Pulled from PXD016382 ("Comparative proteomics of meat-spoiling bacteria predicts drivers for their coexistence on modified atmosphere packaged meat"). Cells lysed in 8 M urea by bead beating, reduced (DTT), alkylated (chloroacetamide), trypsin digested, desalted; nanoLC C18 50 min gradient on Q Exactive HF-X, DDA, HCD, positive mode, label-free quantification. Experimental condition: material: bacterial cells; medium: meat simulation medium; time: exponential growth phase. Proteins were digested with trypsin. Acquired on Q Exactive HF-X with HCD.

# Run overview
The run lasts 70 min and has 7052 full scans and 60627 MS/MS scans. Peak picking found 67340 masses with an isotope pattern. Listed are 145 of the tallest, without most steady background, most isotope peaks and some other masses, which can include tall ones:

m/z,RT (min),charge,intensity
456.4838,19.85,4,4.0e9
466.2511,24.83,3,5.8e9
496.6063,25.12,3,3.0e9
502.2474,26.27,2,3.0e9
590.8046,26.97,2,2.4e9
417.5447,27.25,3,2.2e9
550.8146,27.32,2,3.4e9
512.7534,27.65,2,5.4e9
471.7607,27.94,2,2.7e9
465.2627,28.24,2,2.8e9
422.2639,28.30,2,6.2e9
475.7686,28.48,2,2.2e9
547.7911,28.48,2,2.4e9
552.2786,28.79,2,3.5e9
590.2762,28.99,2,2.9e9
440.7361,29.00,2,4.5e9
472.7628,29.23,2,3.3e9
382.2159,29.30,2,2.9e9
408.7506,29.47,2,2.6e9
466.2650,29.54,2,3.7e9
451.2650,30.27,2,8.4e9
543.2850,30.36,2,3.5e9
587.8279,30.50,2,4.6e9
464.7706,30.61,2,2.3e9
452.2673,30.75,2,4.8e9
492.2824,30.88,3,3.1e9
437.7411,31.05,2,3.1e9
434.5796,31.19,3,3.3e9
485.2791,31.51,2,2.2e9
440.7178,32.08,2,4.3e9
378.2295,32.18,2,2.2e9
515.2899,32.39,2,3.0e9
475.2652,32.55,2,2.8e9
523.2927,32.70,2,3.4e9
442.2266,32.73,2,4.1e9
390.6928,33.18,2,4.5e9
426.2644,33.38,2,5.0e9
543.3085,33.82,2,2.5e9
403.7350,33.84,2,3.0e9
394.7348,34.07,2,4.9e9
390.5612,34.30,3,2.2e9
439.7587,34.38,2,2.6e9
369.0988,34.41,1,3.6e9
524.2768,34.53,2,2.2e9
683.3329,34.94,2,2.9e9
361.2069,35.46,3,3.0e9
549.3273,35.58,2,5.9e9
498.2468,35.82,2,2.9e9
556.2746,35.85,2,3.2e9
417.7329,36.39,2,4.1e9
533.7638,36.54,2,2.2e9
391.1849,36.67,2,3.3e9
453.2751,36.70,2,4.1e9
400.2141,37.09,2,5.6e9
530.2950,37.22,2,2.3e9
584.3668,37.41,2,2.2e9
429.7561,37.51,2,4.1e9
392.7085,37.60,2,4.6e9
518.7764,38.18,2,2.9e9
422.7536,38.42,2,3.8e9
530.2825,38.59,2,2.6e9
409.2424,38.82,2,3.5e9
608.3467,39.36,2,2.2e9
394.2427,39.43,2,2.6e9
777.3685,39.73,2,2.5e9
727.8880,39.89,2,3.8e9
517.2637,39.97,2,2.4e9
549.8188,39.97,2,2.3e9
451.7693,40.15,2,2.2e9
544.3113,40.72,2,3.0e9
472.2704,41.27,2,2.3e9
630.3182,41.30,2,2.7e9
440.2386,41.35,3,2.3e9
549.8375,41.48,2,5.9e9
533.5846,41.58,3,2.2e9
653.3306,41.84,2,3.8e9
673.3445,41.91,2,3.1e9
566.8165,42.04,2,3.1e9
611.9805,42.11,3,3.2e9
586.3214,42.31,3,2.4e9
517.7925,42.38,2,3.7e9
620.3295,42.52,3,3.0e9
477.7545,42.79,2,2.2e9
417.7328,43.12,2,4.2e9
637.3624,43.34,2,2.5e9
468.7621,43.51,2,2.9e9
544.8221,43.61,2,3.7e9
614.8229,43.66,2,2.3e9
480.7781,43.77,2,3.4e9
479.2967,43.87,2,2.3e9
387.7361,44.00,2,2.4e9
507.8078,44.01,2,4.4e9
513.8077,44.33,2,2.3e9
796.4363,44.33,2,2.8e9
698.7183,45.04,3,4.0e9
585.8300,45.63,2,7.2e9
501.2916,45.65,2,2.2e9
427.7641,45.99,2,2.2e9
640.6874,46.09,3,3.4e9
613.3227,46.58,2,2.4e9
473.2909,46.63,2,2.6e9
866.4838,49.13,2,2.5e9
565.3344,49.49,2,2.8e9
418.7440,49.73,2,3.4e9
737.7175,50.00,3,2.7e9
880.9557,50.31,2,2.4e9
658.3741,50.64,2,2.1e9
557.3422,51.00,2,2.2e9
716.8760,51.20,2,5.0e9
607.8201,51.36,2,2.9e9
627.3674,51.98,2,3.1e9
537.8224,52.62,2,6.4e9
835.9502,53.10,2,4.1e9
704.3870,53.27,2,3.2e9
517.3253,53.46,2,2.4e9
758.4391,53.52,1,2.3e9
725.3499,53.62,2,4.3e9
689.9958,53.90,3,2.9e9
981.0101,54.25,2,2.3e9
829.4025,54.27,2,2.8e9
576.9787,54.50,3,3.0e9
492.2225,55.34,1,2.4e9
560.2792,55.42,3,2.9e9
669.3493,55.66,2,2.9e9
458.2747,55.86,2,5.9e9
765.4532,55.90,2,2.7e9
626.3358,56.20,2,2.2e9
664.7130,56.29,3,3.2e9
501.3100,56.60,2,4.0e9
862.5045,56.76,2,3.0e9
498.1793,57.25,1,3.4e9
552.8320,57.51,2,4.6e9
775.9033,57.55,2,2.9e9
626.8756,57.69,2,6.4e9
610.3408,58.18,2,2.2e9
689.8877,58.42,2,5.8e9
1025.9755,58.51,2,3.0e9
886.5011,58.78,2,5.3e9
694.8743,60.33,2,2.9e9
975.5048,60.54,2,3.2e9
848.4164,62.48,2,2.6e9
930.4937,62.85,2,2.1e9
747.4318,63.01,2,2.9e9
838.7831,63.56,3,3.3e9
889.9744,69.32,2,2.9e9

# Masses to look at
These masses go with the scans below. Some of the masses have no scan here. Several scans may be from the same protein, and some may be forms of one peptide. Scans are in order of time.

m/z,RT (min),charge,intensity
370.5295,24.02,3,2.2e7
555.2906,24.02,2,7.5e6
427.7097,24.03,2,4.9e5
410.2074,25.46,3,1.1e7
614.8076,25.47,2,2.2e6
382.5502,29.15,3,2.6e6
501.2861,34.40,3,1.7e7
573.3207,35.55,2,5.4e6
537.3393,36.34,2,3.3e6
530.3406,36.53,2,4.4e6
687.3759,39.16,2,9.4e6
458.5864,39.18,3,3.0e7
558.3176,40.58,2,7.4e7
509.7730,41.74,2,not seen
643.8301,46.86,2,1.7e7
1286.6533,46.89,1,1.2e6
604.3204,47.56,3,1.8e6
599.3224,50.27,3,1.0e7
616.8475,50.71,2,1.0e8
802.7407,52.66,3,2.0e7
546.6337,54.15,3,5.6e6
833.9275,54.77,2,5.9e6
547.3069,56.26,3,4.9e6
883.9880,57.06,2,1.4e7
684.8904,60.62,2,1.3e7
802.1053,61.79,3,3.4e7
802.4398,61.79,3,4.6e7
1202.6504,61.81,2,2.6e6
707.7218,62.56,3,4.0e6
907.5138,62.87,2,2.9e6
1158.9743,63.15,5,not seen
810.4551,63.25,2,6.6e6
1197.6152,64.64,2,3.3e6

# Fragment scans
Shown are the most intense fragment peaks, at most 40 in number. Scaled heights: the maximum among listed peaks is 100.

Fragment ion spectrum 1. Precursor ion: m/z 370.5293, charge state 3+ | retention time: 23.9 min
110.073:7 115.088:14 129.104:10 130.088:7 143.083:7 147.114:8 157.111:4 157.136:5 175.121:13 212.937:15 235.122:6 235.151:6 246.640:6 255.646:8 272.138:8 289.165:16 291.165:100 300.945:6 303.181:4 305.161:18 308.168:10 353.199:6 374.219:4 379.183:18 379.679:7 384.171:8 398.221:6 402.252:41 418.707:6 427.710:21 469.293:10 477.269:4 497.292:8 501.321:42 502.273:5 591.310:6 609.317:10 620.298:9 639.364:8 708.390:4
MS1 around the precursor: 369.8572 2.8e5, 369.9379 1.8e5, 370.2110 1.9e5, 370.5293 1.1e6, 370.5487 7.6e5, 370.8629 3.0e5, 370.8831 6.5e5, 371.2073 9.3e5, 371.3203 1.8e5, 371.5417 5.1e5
Matched peaks: 147.114 [y1+]; 620.298 [y6+]; 379.183 [y7++]; 427.710 [y8++]; 143.083 [b2+]; 129.104 [y1-H2O+]; 130.088 [y1-NH3+]; 418.707 [y8-H2O++]; 115.088 [a2+]; 110.073 [imm(H)]
Likeliest peptide: AALPHGEATDK (0.99)

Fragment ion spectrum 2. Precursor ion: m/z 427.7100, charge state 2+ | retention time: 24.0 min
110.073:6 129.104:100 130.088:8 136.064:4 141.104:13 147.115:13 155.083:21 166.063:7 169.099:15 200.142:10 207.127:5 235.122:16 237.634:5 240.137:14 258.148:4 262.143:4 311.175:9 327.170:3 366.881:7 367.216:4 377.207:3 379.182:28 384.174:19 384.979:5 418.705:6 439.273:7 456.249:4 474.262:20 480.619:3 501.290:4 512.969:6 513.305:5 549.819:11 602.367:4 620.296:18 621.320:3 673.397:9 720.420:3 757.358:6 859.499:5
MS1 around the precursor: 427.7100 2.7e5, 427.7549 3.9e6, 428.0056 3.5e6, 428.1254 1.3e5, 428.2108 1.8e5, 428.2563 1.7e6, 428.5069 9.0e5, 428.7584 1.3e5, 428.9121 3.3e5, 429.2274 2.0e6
Against scan 1, this peptide measures about 255.16 Da lighter. The two peak together, so the shorter may have broken off the longer in the ion source. Recurring here: that scan's y1+, y6+ and y7++.
Matched peaks: 147.115 [y1+]; 262.143 [y2+]; 620.296 [y6+]; 757.358 [y7+]; 379.182 [y7++]; 235.122 [b2+]; 129.104 [y1-H2O+]; 130.088 [y1-NH3+]; 207.127 [a2+]; 418.705 [prec-H2O++]; 110.073 [imm(H)]
Likeliest peptide: PHGEATDK (0.95)

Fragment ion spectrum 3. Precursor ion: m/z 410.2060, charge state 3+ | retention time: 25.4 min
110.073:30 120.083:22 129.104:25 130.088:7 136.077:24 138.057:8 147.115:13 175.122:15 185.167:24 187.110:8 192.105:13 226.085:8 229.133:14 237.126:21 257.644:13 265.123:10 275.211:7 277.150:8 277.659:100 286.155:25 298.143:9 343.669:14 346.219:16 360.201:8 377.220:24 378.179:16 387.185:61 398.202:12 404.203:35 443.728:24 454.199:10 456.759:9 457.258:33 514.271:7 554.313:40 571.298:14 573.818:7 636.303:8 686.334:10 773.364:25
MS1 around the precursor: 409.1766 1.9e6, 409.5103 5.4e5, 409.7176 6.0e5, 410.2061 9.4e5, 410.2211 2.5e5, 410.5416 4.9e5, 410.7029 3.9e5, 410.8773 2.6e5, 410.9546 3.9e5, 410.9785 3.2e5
Matched peaks: 175.122 [y1+]; 377.220 [y3+]; 257.644 [y4++]; 571.298 [y5+]; 286.155 [y5++]; 686.334 [y6+]; 343.669 [y6++]; 773.364 [y7+]; 387.185 [y7++]; 443.728 [y8++]; 277.150 [y5-H2O++]; 378.179 [y7-H2O++]; 226.085 [b2-H2O+]; 404.203 [prec-H2O+++]; 110.073 [imm(H)]
Likeliest peptide: QDVISDGHTTR (0.99)

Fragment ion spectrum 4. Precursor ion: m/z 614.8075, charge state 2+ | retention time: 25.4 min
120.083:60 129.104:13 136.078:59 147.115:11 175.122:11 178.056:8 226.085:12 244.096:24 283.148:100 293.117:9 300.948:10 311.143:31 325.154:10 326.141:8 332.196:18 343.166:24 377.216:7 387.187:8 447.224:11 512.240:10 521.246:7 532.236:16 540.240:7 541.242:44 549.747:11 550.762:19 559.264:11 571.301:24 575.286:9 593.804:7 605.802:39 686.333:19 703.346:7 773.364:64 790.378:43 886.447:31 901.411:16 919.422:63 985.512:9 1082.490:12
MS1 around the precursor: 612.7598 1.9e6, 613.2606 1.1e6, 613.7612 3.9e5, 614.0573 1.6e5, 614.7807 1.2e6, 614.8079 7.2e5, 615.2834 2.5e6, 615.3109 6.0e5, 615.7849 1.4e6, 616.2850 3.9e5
Same neutral mass as scan 3, at another charge and at about the same time. Recurring here: that scan's y1+, y3+, y5+, y6+, y7+ and y7++.
Matched peaks: 175.122 [y1+]; 377.216 [y3+]; 571.301 [y5+]; 686.333 [y6+]; 773.364 [y7+]; 387.187 [y7++]; 886.447 [y8+]; 985.512 [y9+]; 244.096 [b2+]; 343.166 [b3+]; 226.085 [b2-H2O+]; 325.154 [b3-H2O+]; 326.141 [b3-NH3+]; 605.802 [prec-H2O++]
Likeliest peptide: QDVISDGHTTR (0.99)

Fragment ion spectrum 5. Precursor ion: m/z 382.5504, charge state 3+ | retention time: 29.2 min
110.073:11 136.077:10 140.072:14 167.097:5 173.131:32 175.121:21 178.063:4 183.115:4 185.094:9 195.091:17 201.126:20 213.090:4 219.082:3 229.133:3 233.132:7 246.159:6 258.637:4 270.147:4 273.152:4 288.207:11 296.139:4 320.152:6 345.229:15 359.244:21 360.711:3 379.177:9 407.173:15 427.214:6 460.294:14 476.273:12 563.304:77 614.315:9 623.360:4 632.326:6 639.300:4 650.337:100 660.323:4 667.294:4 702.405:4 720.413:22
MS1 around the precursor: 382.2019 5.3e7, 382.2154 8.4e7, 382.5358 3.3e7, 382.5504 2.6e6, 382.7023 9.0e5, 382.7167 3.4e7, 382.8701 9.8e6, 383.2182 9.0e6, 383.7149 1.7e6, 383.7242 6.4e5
Matched peaks: 175.121 [y1+]; 288.207 [y2+]; 359.244 [y3+]; 460.294 [y4+]
Likeliest peptide: KDEAELTALR (0.80)

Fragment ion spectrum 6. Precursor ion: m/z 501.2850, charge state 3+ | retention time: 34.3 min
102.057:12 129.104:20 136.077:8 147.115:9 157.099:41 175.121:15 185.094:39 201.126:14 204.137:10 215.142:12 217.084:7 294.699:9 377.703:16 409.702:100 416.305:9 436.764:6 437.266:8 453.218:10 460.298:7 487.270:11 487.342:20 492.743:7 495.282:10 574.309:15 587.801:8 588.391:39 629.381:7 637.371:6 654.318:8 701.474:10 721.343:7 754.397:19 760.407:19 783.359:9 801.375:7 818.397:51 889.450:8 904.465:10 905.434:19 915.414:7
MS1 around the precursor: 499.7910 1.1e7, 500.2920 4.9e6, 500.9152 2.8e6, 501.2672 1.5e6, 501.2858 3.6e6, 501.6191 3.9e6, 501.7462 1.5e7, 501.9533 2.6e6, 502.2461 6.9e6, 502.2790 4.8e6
Matched peaks: 147.115 [y1+]; 416.305 [y3+]; 487.342 [y4+]; 588.391 [y5+]; 294.699 [y5++]; 701.474 [y6+]; 637.371 [y11++]; 801.375 [b7+]; 129.104 [y1-H2O+]; 654.318 [b6-H2O+]; 783.359 [b7-H2O+]; 102.057 [a1+]; 201.126 [a2+]; 495.282 [prec-H2O+++]
Likeliest peptide: EVKDEAELTALRK (0.99)

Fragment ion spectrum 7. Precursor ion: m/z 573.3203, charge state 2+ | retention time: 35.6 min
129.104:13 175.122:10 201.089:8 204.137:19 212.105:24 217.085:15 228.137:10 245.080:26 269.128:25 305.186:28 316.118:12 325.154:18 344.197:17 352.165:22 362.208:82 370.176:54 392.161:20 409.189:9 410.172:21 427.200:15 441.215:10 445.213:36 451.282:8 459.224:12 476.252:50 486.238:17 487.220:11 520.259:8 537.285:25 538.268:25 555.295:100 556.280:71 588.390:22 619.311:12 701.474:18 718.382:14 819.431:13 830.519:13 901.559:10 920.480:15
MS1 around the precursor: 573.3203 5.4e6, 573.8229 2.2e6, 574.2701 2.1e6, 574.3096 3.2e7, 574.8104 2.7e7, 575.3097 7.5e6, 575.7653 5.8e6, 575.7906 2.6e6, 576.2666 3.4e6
Matched peaks: 588.390 [y5+]; 701.474 [y6+]; 830.519 [y7+]; 901.559 [y8+]; 451.282 [y8++]; 245.080 [b2+]; 316.118 [b3+]; 129.104 [y1-H2O+]; 217.085 [a2+]
Likeliest peptide: DEAELTALRK (0.90)
Another precursor seems to contribute: LNTTVEDVTR, charge 2, m/z 574.31; its peaks: 175.122 [y1+]; 228.137 [b2+]; 619.311 [y5+]; 718.382 [y6+]; 819.431 [y7+]; 920.480 [y8+]

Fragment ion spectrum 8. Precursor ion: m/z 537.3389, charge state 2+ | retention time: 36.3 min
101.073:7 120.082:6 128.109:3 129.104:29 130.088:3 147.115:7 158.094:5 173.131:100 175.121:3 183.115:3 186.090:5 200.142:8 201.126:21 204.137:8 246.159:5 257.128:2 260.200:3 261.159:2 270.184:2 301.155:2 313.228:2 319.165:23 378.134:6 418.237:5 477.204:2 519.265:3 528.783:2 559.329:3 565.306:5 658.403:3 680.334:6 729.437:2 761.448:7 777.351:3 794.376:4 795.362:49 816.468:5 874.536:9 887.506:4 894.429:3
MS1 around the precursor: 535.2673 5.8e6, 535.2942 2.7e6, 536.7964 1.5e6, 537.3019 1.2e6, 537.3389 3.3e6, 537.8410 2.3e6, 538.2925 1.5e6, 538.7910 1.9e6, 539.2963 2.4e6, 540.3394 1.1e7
Matched peaks: 147.115 [y1+]; 761.448 [y7+]; 874.536 [y8+]; 200.142 [b2+]; 313.228 [b3+]; 129.104 [y1-H2O+]; 130.088 [y1-NH3+]; 201.126 [y2-NH3+]; 183.115 [b2-NH3+]
Likeliest peptide: AKLTVETLAK (0.90)
Another precursor seems to contribute: NAASAVVVDAR, charge 2, m/z 536.80; its peaks: 175.121 [y1+]; 186.090 [b2+]; 246.159 [y2+]; 257.128 [b3+]; 559.329 [y5+]; 729.437 [y7+]; 816.468 [y8+]; 887.506 [y9+]

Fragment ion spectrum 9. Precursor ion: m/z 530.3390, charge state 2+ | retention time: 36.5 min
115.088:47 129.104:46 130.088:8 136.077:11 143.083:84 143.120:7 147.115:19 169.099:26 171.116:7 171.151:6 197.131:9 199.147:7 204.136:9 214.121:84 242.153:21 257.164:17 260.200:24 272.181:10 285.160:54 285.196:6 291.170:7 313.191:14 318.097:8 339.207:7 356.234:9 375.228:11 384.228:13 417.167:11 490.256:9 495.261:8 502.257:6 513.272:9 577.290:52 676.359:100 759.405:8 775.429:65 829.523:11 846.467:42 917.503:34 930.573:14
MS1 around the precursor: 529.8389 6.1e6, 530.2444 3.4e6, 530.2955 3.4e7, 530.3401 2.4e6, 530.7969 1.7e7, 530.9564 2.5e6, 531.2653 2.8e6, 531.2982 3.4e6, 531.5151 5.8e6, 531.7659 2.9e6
Matched peaks: 147.115 [y1+]; 204.136 [y2+]; 291.170 [y3+]; 829.523 [y9+]; 930.573 [y10+]; 129.104 [y1-H2O+]; 130.088 [y1-NH3+]
Likeliest peptide: KTGAIIALSGK picked at isotope +1 (0.90)

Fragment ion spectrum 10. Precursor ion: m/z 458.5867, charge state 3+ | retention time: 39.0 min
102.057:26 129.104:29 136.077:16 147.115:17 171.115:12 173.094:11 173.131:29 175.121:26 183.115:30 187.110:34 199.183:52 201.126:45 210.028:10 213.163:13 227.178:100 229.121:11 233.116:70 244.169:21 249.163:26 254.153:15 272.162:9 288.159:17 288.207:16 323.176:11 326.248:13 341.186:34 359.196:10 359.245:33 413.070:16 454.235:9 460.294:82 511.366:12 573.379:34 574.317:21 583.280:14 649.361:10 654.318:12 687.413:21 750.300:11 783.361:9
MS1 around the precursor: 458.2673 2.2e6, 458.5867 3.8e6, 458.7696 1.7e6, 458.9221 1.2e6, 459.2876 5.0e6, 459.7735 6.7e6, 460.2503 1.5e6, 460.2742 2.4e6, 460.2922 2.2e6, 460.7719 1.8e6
Against scan 6, the neutral mass is about 128.09 Da lighter. Moved by the same mass: scan 6's y3+ to 288.207 (y2+ here), y4+ to 359.245 (y3+ here), y5+ to 460.294 (y4+ here), y6+ to 573.379 (y5+ here).
Matched peaks: 175.121 [y1+]; 288.207 [y2+]; 359.245 [y3+]; 460.294 [y4+]; 573.379 [y5+]; 229.121 [b2+]; 454.235 [b4-H2O+]; 583.280 [b5-H2O+]; 654.318 [b6-H2O+]; 783.361 [b7-H2O+]; 102.057 [a1+]; 201.126 [a2+]
Likeliest peptide: EVKDEAELTALR (0.99)

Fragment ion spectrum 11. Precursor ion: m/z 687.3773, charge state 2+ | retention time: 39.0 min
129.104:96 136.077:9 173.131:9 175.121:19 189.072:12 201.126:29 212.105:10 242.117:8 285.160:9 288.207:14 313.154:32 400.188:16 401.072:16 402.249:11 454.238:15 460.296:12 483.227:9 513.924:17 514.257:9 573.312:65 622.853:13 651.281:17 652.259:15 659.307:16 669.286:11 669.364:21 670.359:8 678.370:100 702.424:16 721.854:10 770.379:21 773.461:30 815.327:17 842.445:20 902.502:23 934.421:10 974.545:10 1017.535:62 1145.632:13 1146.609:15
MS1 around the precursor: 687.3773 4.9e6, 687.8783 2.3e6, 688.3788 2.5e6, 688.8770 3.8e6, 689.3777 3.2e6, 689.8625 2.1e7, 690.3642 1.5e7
The same neutral mass as scan 10, at another charge and at about the same time. Shared peaks include that scan's y1+, y2+ and y4+.
Matched peaks: 175.121 [y1+]; 288.207 [y2+]; 460.296 [y4+]; 702.424 [y6+]; 773.461 [y7+]; 902.502 [y8+]; 1017.535 [y9+]; 1145.632 [y10+]; 622.853 [y11++]; 454.238 [b4-H2O+]; 201.126 [a2+]; 678.370 [prec-H2O++]
Likeliest peptide: EVKDEAELTALR (0.99)

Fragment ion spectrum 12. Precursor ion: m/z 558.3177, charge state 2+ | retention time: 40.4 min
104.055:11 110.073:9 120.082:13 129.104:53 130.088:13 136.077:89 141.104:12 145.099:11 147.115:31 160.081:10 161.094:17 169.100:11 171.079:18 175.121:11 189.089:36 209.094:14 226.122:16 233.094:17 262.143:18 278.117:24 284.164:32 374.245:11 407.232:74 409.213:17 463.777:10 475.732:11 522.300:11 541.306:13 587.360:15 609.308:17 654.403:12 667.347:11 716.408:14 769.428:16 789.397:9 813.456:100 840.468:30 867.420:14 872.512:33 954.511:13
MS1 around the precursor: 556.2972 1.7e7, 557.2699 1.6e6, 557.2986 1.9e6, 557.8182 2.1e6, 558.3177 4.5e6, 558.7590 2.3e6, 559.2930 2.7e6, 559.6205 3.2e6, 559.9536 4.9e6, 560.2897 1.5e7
Matched peaks: 147.115 [y1+]; 374.245 [y3+]; 587.360 [y5+]; 716.408 [y6+]; 813.456 [y7+]; 407.232 [y7++]; 463.777 [y8++]; 189.089 [b2+]; 129.104 [y1-H2O+]; 130.088 [y1-NH3+]; 171.079 [b2-H2O+]; 284.164 [b3-H2O+]; 161.094 [a2+]; 667.347 [PENVNL internal]
Likeliest peptide: TSLPENVNLK picked at isotope +1 (0.99)

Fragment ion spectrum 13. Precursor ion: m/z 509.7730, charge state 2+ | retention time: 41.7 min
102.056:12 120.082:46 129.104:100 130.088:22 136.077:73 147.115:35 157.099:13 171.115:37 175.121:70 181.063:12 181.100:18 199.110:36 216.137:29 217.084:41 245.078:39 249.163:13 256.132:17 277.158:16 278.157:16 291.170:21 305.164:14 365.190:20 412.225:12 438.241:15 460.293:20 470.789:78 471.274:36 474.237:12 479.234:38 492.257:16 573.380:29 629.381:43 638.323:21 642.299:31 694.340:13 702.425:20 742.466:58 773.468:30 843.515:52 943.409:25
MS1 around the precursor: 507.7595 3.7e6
Matched peaks: 175.121 [y1+]; 460.293 [y4+]; 573.380 [y5+]; 702.425 [y6+]; 773.468 [y7+]; 245.078 [b2+]; 217.084 [a2+]; 102.056 [imm(E)]
Likeliest peptide: DEAELTALR picked at isotope +1 (0.99)

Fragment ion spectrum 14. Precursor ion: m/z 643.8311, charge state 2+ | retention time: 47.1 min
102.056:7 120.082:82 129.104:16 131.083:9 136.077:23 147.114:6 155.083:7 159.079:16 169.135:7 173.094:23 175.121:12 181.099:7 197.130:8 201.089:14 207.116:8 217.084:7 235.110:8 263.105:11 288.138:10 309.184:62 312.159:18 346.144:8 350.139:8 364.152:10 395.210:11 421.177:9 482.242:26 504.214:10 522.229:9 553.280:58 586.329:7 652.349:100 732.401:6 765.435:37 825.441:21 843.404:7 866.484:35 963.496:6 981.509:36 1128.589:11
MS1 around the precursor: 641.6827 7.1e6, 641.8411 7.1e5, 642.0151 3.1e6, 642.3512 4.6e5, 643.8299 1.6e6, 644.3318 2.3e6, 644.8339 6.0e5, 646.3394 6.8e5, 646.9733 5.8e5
Matched peaks: 175.121 [y1+]; 395.210 [y3+]; 482.242 [y4+]; 553.280 [y5+]; 652.349 [y6+]; 765.435 [y7+]; 866.484 [y8+]; 981.509 [y9+]; 1128.589 [y10+]; 159.079 [b2+]; 421.177 [b4+]; 522.229 [b5+]; 963.496 [y9-H2O+]; 288.138 [b3-H2O+]; 504.214 [b5-H2O+]; 131.083 [a2+]; 207.116 [SF-CO internal]; 217.084 [DT internal]; 235.110 [SF internal]; 263.105 [FD internal]; 346.144 [FDT-H2O internal]; 350.139 [SFD internal]; 364.152 [FDT internal]; 120.082 [imm(F)]; 136.077 [imm(Y)]
Likeliest peptide: ASFDTIVASGYR (0.99)

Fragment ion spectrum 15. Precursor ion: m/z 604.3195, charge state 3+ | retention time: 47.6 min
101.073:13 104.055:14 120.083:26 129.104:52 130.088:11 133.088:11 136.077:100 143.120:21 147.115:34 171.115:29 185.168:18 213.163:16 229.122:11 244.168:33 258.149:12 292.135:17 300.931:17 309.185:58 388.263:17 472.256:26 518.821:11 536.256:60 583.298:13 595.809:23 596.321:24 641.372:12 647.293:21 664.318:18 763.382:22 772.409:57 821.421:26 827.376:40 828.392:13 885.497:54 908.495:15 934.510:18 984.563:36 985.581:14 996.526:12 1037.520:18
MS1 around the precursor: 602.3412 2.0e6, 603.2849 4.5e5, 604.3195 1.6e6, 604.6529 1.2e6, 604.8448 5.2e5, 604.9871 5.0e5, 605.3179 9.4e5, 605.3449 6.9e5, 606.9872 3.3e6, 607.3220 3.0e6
Matched peaks: 147.115 [y1+]; 536.256 [y5+]; 664.318 [y6+]; 827.376 [y7+]; 641.372 [b6+]; 772.409 [b7+]; 885.497 [b8+]; 984.563 [b9+]; 129.104 [y1-H2O+]; 130.088 [y1-NH3+]; 472.256 [y5-CH4SO+]; 647.293 [y6-NH3+]; 763.382 [y7-CH4SO+]; 185.168 [IV-CO internal]; 213.163 [IV internal]; 229.122 [LD internal]; 292.135 [YQ internal]; 101.073 [imm(Q)]; 104.055 [imm(M)]; 136.077 [imm(Y)]
Likeliest peptide: KLNLDGMIVYQGANM[Oxidation]K (0.90)

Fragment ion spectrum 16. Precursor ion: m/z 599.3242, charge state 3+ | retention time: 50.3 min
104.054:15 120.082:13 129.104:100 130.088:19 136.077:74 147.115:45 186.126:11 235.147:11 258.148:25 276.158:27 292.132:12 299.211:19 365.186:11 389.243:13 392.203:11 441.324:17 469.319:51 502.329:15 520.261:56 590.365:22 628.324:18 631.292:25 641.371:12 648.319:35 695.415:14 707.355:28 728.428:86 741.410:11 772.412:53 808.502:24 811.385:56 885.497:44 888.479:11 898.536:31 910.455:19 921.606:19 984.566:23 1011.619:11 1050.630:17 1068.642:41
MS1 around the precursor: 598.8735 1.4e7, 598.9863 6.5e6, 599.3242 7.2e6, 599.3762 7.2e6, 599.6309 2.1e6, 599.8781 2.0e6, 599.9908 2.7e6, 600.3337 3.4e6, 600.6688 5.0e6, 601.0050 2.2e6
Matched peaks: 147.115 [y1+]; 392.203 [y3+]; 520.261 [y5+]; 648.319 [y6+]; 811.385 [y7+]; 910.455 [y8+]; 469.319 [b4+]; 641.371 [b6+]; 772.412 [b7+]; 885.497 [b8+]; 984.566 [b9+]; 129.104 [y1-H2O+]; 130.088 [y1-NH3+]; 631.292 [y6-NH3+]; 441.324 [a4+]; 292.132 [YQ internal]; 104.054 [imm(M)]; 136.077 [imm(Y)]
Likeliest peptide: KLNLDGMIVYQGANMK picked at isotope +1 (0.99)

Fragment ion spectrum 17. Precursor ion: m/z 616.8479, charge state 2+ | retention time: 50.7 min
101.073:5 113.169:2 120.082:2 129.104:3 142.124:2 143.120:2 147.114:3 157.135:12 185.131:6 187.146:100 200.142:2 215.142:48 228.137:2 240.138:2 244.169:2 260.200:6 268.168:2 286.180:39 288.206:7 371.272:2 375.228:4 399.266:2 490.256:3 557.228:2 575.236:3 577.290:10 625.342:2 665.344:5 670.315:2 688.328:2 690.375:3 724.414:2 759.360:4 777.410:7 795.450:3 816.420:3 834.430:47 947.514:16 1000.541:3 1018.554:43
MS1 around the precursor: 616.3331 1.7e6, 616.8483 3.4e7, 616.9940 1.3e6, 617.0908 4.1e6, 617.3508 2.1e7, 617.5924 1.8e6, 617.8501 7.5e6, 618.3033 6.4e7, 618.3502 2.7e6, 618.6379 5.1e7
Matched peaks: 147.114 [y1+]; 260.200 [y2+]; 375.228 [y3+]; 490.256 [y4+]; 577.290 [y5+]; 690.375 [y6+]; 777.410 [y7+]; 834.430 [y8+]; 947.514 [y9+]; 1018.554 [y10+]; 215.142 [b2+]; 286.180 [b3+]; 399.266 [b4+]; 129.104 [y1-H2O+]; 816.420 [y8-H2O+]; 1000.541 [y10-H2O+]; 268.168 [b3-H2O+]; 187.146 [a2+]; 371.272 [a4+]; 157.135 [IA-CO internal]; 185.131 [IA internal]
Likeliest peptide: TIAIGSISDDLK (0.99)

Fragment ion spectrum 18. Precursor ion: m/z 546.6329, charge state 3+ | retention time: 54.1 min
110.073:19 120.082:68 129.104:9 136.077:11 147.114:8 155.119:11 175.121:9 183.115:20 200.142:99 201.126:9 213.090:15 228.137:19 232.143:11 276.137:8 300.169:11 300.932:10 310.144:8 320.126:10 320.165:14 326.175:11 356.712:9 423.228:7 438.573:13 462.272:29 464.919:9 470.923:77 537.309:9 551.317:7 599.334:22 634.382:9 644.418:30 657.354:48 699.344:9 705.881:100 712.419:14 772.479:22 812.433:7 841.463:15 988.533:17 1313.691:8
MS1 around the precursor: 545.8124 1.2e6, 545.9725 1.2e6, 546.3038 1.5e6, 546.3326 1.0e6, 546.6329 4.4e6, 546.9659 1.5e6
Matched peaks: 175.121 [y1+]; 462.272 [y4+]; 599.334 [y5+]; 300.169 [y5++]; 712.419 [y6+]; 356.712 [y6++]; 841.463 [y7+]; 988.533 [y8+]; 551.317 [y9++]; 1313.691 [y11+]; 657.354 [y11++]; 438.573 [y11+++]; 705.881 [y12++]; 470.923 [y12+++]; 228.137 [b2+]; 200.142 [a2+]; 183.115 [SL-H2O internal]; 201.126 [SL internal]; 213.090 [PD internal]; 310.144 [PPD internal]; 326.175 [PDL internal]; 423.228 [LPPD internal]; 699.344 [PPDLFE internal]; 110.073 [imm(H)]; 120.082 [imm(F)]
Likeliest peptide: NLPPDLFEIHSLSR (0.99)

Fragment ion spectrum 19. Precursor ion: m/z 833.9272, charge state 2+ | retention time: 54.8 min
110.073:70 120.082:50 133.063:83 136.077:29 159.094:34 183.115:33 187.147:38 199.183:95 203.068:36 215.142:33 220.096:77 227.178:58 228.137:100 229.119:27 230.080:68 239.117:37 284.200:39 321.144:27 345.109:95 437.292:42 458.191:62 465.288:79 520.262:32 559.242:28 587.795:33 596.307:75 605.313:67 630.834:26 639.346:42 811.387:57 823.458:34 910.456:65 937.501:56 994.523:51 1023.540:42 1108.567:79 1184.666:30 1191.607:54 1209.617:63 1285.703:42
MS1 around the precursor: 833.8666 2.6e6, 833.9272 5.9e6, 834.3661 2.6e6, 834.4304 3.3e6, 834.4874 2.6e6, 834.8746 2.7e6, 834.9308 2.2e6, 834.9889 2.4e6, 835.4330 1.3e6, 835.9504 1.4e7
Matched peaks: 520.262 [y5+]; 811.387 [y7+]; 910.456 [y8+]; 1023.540 [y9+]; 228.137 [b2+]; 136.077 [imm(Y)]
Likeliest peptide: LNLDGMIVYQGANMK (0.90)

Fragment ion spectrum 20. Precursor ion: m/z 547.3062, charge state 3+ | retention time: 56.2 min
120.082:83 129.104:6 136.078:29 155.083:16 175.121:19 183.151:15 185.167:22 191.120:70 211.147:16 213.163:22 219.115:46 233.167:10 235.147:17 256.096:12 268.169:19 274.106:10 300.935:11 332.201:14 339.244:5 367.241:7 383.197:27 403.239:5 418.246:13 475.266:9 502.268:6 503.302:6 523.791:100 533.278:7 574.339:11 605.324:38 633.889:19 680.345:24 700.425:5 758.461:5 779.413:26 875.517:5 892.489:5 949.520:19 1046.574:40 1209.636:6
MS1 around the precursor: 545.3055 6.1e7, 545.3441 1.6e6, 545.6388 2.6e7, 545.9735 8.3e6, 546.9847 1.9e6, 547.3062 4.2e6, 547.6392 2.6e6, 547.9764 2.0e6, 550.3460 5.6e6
Matched peaks: 175.121 [y1+]; 418.246 [y3+]; 533.278 [y4+]; 680.345 [y5+]; 779.413 [y6+]; 949.520 [y8+]; 475.266 [y8++]; 1046.574 [y9+]; 523.791 [y9++]; 1209.636 [y10+]; 605.324 [y10++]; 219.115 [b2+]; 332.201 [b3+]; 191.120 [a2+]; 155.083 [PG internal]; 185.167 [IV-CO internal]; 213.163 [IV internal]; 268.169 [PGI internal]; 367.241 [PGIV internal]; 120.082 [imm(F)]; 136.078 [imm(Y)]
Likeliest peptide: AFIVYPGIVFDKDR (0.99)

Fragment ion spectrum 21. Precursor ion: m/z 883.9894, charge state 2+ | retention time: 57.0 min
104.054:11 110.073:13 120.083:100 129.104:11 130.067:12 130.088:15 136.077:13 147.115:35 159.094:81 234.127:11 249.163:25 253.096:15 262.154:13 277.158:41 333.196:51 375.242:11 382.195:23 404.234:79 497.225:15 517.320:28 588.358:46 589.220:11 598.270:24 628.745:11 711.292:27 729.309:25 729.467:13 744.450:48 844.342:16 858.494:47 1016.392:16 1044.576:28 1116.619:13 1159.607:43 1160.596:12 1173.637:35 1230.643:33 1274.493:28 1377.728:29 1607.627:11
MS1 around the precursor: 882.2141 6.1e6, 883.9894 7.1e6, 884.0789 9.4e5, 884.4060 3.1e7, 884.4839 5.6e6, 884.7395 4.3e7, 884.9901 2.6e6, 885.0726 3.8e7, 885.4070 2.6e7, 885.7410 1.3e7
Matched peaks: 262.154 [y2+]; 375.242 [y3+]; 729.467 [y7+]; 1116.619 [y12+]; 1173.637 [y13+]; 1377.728 [y15+]; 277.158 [b2+]; 249.163 [a2+]; 120.083 [imm(F)]; 136.077 [imm(Y)]
Likeliest peptide: YLIGFGGGTGDGVVVISR (0.90)

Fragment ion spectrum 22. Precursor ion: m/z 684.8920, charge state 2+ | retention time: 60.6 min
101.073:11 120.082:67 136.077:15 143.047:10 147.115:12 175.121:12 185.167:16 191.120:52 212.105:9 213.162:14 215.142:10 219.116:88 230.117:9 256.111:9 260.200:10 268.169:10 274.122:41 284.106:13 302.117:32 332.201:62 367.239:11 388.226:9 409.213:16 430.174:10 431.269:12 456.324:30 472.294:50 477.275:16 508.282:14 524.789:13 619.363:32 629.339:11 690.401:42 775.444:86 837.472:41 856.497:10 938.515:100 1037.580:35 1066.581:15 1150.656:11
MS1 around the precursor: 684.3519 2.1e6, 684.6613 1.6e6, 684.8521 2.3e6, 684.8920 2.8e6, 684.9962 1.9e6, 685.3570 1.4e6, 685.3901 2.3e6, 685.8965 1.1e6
Against scan 20, this peptide measures about 271.13 Da lighter. The peaks in common include that scan's b2+ and b3+. Moved by the same mass, divided by the ion's charge: scan 20's y3+ to 147.115 (y1+ here), y5+ to 409.213 (y3+ here), y6+ to 508.282 (y4+ here), y9+ to 775.444 (y7+ here), y9++ to 388.226 (y7++ here).
Matched peaks: 147.115 [y1+]; 409.213 [y3+]; 508.282 [y4+]; 775.444 [y7+]; 388.226 [y7++]; 938.515 [y8+]; 1037.580 [y9+]; 1150.656 [y10+]; 219.116 [b2+]; 332.201 [b3+]; 431.269 [b4+]; 191.120 [a2+]; 185.167 [IV-CO internal]; 213.162 [IV internal]; 268.169 [PGI internal]; 367.239 [PGIV internal]; 629.339 [PGIVFD internal]; 120.082 [imm(F)]; 136.077 [imm(Y)]
Likeliest peptide: AFIVYPGIVFDK (0.99)

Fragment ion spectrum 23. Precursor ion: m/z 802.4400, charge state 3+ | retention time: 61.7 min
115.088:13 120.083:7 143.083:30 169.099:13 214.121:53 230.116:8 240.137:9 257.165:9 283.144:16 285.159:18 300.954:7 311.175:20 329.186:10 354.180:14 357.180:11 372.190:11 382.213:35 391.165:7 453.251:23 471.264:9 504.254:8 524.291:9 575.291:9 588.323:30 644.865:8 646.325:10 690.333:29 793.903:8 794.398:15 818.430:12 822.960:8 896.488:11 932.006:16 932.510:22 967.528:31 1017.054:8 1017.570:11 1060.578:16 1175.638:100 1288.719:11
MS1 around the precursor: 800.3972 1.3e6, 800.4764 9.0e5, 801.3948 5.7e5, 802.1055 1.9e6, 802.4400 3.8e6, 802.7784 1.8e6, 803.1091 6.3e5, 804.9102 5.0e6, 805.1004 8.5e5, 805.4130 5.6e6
Matched peaks: 690.333 [y6+]; 818.430 [y7+]; 1175.638 [y10+]; 588.323 [y10++]; 1288.719 [y11+]; 644.865 [y11++]; 822.960 [y14++]; 896.488 [y15++]; 932.006 [y16++]; 967.528 [y17++]; 1017.054 [y18++]; 1060.578 [y19++]; 143.083 [b2+]; 214.121 [b3+]; 285.159 [b4+]; 372.190 [b5+]; 471.264 [b6+]; 354.180 [b5-H2O+]; 453.251 [b6-H2O+]; 524.291 [b7-H2O+]; 115.088 [a2+]; 257.165 [a4+]; 230.116 [AAS internal]; 329.186 [AASV internal]; 357.180 [NEL internal]; 391.165 [FNE internal]; 504.254 [FNEL internal]; 120.083 [imm(F)]; 932.510 [y16++ isotope]
Likeliest peptide: AAAASVAAFNELIPFIKPGMTER picked at isotope +1 (0.99)

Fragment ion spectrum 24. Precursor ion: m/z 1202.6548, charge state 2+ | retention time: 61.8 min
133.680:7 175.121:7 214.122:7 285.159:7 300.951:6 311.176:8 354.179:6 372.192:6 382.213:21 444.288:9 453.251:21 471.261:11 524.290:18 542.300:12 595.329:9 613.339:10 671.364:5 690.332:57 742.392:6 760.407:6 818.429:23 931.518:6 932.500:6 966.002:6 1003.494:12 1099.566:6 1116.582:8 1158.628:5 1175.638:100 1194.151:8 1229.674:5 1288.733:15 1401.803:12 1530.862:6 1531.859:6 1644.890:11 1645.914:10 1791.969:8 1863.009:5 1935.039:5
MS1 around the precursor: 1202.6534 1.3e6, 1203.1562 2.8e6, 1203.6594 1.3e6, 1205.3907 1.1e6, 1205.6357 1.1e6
Matched peaks: 175.121 [y1+]; 690.332 [y6+]; 818.429 [y7+]; 931.518 [y8+]; 1175.638 [y10+]; 1288.733 [y11+]; 1401.803 [y12+]; 1530.862 [y13+]; 1644.890 [y14+]; 1791.969 [y15+]; 1863.009 [y16+]; 214.122 [b3+]; 285.159 [b4+]; 372.192 [b5+]; 471.261 [b6+]; 542.300 [b7+]; 613.339 [b8+]; 760.407 [b9+]; 1003.494 [b11+]; 1116.582 [b12+]; 1229.674 [b13+]; 1158.628 [y22-NH3++]; 354.179 [b5-H2O+]; 453.251 [b6-H2O+]; 524.290 [b7-H2O+]; 595.329 [b8-H2O+]; 742.392 [b9-H2O+]; 1194.151 [prec-NH3++]; 1531.859 [y13+ isotope]
Likeliest peptide: AAAASVAAFNELIPFIKPGMTER (0.99)

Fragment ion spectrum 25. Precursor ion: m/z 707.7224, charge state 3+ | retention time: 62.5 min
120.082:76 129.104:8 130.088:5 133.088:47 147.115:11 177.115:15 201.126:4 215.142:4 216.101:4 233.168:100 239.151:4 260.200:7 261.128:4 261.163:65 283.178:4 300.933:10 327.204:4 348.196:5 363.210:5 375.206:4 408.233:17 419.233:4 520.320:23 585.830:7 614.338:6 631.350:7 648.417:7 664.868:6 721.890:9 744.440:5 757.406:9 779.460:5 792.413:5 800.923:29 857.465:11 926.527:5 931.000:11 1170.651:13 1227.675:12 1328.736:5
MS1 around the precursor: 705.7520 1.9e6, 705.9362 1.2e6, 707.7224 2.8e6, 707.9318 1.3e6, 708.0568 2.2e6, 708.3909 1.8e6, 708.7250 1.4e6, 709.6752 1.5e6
Matched peaks: 147.115 [y1+]; 260.200 [y2+]; 520.320 [y4+]; 648.417 [y5+]; 779.460 [y6+]; 926.527 [y7+]; 1170.651 [y9+]; 585.830 [y9++]; 1227.675 [y10+]; 614.338 [y10++]; 664.868 [y11++]; 721.890 [y12++]; 757.406 [y13++]; 800.923 [y14++]; 857.465 [y15++]; 931.000 [y16++]; 261.163 [b2+]; 408.233 [b3+]; 129.104 [y1-H2O+]; 130.088 [y1-NH3+]; 792.413 [b14-H2O++]; 233.168 [a2+]; 201.126 [IS internal]; 216.101 [NT internal]; 261.128 [PY internal]; 348.196 [FIS internal]; 419.233 [FISA internal]; 120.082 [imm(F)]
Likeliest peptide: FLFISANTGPFFMKPYLK (0.99)

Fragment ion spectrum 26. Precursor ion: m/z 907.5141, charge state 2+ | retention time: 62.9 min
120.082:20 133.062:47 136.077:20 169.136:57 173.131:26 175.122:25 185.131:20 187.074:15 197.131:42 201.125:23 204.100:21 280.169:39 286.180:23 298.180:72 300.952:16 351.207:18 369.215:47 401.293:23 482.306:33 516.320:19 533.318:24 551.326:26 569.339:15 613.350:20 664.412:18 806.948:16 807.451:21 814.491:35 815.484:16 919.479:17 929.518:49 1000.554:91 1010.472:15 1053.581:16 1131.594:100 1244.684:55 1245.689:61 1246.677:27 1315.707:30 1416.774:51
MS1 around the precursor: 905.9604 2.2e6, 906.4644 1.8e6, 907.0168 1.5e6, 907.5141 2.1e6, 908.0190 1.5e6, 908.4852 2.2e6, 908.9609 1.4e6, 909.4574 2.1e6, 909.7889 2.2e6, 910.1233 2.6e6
Matched peaks: 175.122 [y1+]; 401.293 [y3+]; 516.320 [y4+]; 814.491 [y7+]; 929.518 [y8+]; 1000.554 [y9+]; 1131.594 [y10+]; 1244.684 [y11+]; 1315.707 [y12+]; 1416.774 [y13+]; 806.948 [y15++]; 201.125 [b2+]; 298.180 [b3+]; 569.339 [b6+]; 280.169 [b3-H2O+]; 551.326 [b6-H2O+]; 664.412 [b7-H2O+]; 173.131 [a2+]; 169.136 [PV-CO internal]; 185.131 [AL internal]; 187.074 [AD internal]; 197.131 [PV internal]; 286.180 [TAL internal]; 482.306 [PVTAL internal]; 613.350 [PVTALM internal]; 807.451 [y15++ isotope]; 1245.689 [y11+ isotope]
Likeliest peptide: SLPVTALMADAQVDIIR picked at isotope +1 (0.99)

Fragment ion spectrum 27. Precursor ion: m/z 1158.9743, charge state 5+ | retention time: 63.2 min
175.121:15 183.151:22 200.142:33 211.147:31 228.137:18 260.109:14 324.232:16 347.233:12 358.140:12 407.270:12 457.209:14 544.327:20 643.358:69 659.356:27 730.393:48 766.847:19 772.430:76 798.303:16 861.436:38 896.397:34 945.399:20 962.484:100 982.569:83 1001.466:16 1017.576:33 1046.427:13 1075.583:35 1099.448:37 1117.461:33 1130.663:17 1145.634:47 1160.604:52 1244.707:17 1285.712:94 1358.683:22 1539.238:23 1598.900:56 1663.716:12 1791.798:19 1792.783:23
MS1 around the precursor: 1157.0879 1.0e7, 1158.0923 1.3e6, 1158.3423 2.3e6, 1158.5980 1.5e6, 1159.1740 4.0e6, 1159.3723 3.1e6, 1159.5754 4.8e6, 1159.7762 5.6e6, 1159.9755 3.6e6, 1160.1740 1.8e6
Matched peaks: no ion series assigned
Likeliest peptide: unknown

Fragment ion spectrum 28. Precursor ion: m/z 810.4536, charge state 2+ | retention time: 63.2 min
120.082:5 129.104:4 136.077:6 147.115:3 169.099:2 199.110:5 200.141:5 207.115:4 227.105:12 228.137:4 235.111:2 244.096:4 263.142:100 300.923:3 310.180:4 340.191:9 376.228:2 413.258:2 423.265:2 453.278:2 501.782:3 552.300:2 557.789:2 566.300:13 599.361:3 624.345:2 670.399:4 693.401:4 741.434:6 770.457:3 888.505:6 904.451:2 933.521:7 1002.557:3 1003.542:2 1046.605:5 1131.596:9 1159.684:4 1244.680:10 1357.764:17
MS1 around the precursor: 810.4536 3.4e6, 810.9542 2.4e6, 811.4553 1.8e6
Matched peaks: 263.142 [y2+]; 376.228 [y3+]; 200.141 [b2+]; 413.258 [b5+]; 599.361 [b7+]; 670.399 [b8+]; 741.434 [b9+]; 888.505 [b10+]; 1002.557 [b11+]; 501.782 [b11++]; 1131.596 [b12+]; 566.300 [b12++]; 1244.680 [b13+]; 1357.764 [b14+]; 1003.542 [y9-H2O+]; 557.789 [b12-NH3++]; 244.096 [NE internal]; 453.278 [ELIP internal]; 120.082 [imm(F)]
Likeliest peptide: KAAAASVAAFNELIPF (0.99)

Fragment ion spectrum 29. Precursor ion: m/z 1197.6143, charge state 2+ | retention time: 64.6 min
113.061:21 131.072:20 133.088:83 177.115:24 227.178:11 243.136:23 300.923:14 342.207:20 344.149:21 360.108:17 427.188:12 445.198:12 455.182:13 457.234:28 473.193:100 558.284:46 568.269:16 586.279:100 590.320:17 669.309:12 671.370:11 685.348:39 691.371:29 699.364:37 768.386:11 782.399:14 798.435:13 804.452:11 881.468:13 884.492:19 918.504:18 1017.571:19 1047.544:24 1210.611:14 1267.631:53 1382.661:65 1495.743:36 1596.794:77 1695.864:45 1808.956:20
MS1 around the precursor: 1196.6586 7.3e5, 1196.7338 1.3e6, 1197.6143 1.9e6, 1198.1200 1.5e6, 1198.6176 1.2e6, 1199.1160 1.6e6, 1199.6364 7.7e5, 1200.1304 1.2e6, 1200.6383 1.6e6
Matched peaks: 590.320 [y5+]; 691.371 [y6+]; 804.452 [y7+]; 918.504 [y8+]; 1047.544 [y9+]; 1210.611 [y10+]; 1267.631 [y11+]; 1382.661 [y12+]; 1495.743 [y13+]; 1596.794 [y14+]; 1695.864 [y15+]; 1808.956 [y16+]; 243.136 [b2+]; 473.193 [b4+]; 586.279 [b5+]; 699.364 [b6+]; 798.435 [b7+]; 455.182 [b4-H2O+]; 568.269 [b5-H2O+]; 881.468 [b8-H2O+]; 445.198 [a4+]; 558.284 [a5+]; 671.370 [a6+]; 227.178 [II internal]; 342.207 [DII internal]; 344.149 [DDI internal]; 360.108 [EDD internal]; 457.234 [DDII internal]
Likeliest peptide: IEDDIIVTLDGYENLTNDLTK (0.99)

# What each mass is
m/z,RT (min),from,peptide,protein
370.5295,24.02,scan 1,AALPHGEATDK,Aminopeptidase P family protein (A0ABS7V522)
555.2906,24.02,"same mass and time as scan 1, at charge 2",AALPHGEATDK,Aminopeptidase P family protein (A0ABS7V522)
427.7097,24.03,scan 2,PHGEATDK,Aminopeptidase P family protein (A0ABS7V522)
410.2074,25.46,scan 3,QDVISDGHTTR,thiM
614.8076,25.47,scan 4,QDVISDGHTTR,thiM
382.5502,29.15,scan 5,KDEAELTALR (uncertain),"Aminopeptidase P family protein (A0ABS7V522), if the peptide is right"
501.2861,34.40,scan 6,EVKDEAELTALRK,Aminopeptidase P family protein (A0ABS7V522)
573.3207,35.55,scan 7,DEAELTALRK,Aminopeptidase P family protein (A0ABS7V522)
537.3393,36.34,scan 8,AKLTVETLAK,NAD-dependent epimerase/dehydratase family protein (A0AB35FXE3)
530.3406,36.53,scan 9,KTGAIIALSGK picked at isotope +1,thiM
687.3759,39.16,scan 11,EVKDEAELTALR,Aminopeptidase P family protein (A0ABS7V522)
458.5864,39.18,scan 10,EVKDEAELTALR,Aminopeptidase P family protein (A0ABS7V522)
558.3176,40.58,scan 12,TSLPENVNLK picked at isotope +1,Aminopeptidase P family protein (A0ABS7V522)
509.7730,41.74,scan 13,DEAELTALR picked at isotope +1,Aminopeptidase P family protein (A0ABS7V522)
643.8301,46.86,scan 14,ASFDTIVASGYR,Aminopeptidase P family protein (A0ABS7V522)
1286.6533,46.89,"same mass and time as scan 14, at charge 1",ASFDTIVASGYR,Aminopeptidase P family protein (A0ABS7V522)
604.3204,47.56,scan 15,KLNLDGMIVYQGANM[Oxidation]K,Aminopeptidase P family protein (A0ABS7V522)
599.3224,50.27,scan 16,KLNLDGMIVYQGANMK picked at isotope +1,Aminopeptidase P family protein (A0ABS7V522)
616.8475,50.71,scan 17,TIAIGSISDDLK,Aminopeptidase P family protein (A0ABS7V522)
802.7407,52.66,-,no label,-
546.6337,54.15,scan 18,NLPPDLFEIHSLSR,NAD-dependent epimerase/dehydratase family protein (A0AB35FXE3)
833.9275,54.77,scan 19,LNLDGMIVYQGANMK,Aminopeptidase P family protein (A0ABS7V522)
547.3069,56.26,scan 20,AFIVYPGIVFDKDR,NAD-dependent epimerase/dehydratase family protein (A0AB35FXE3)
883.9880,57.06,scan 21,YLIGFGGGTGDGVVVISR,Aminopeptidase P family protein (A0ABS7V522)
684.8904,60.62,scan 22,AFIVYPGIVFDK,NAD-dependent epimerase/dehydratase family protein (A0AB35FXE3)
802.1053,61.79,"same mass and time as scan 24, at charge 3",AAAASVAAFNELIPFIKPGMTER,Aminopeptidase P family protein (A0ABS7V522)
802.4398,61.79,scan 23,AAAASVAAFNELIPFIKPGMTER picked at isotope +1,Aminopeptidase P family protein (A0ABS7V522)
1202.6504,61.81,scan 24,AAAASVAAFNELIPFIKPGMTER,Aminopeptidase P family protein (A0ABS7V522)
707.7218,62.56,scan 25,FLFISANTGPFFMKPYLK,NAD-dependent epimerase/dehydratase family protein (A0AB35FXE3)
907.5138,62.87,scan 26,SLPVTALMADAQVDIIR picked at isotope +1,thiM
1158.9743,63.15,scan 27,no label,-
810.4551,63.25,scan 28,KAAAASVAAFNELIPF,Aminopeptidase P family protein (A0ABS7V522)
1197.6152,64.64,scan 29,IEDDIIVTLDGYENLTNDLTK,Aminopeptidase P family protein (A0ABS7V522)

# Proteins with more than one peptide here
- Scans 1, 2, 6, 7, 10, 11, 12, 13, 14, 15, 16, 17, 19, 21, 23, 24, 28 and 29: 15 peptides of Aminopeptidase P family protein (KIJ07_06375, A0ABS7V522). These scans cover residues 18-51, 68-77, 134-169, 187-209, 235-246 and 337-357 of its 364 residues. Scan 5 may belong here too.
- Scans 3, 4, 9 and 26: 3 peptides of Hydroxyethylthiazole kinase (thiM, A0AB35FYG4). These scans cover residues 97-113 and 150-171 of its 258 residues.
- Scans 8, 18, 20, 22 and 25: 5 peptides of NAD-dependent epimerase/dehydratase family protein (KII88_02010, A0AB35FXE3). These scans cover residues 25-38, 112-139 and 146-159 of its 212 residues.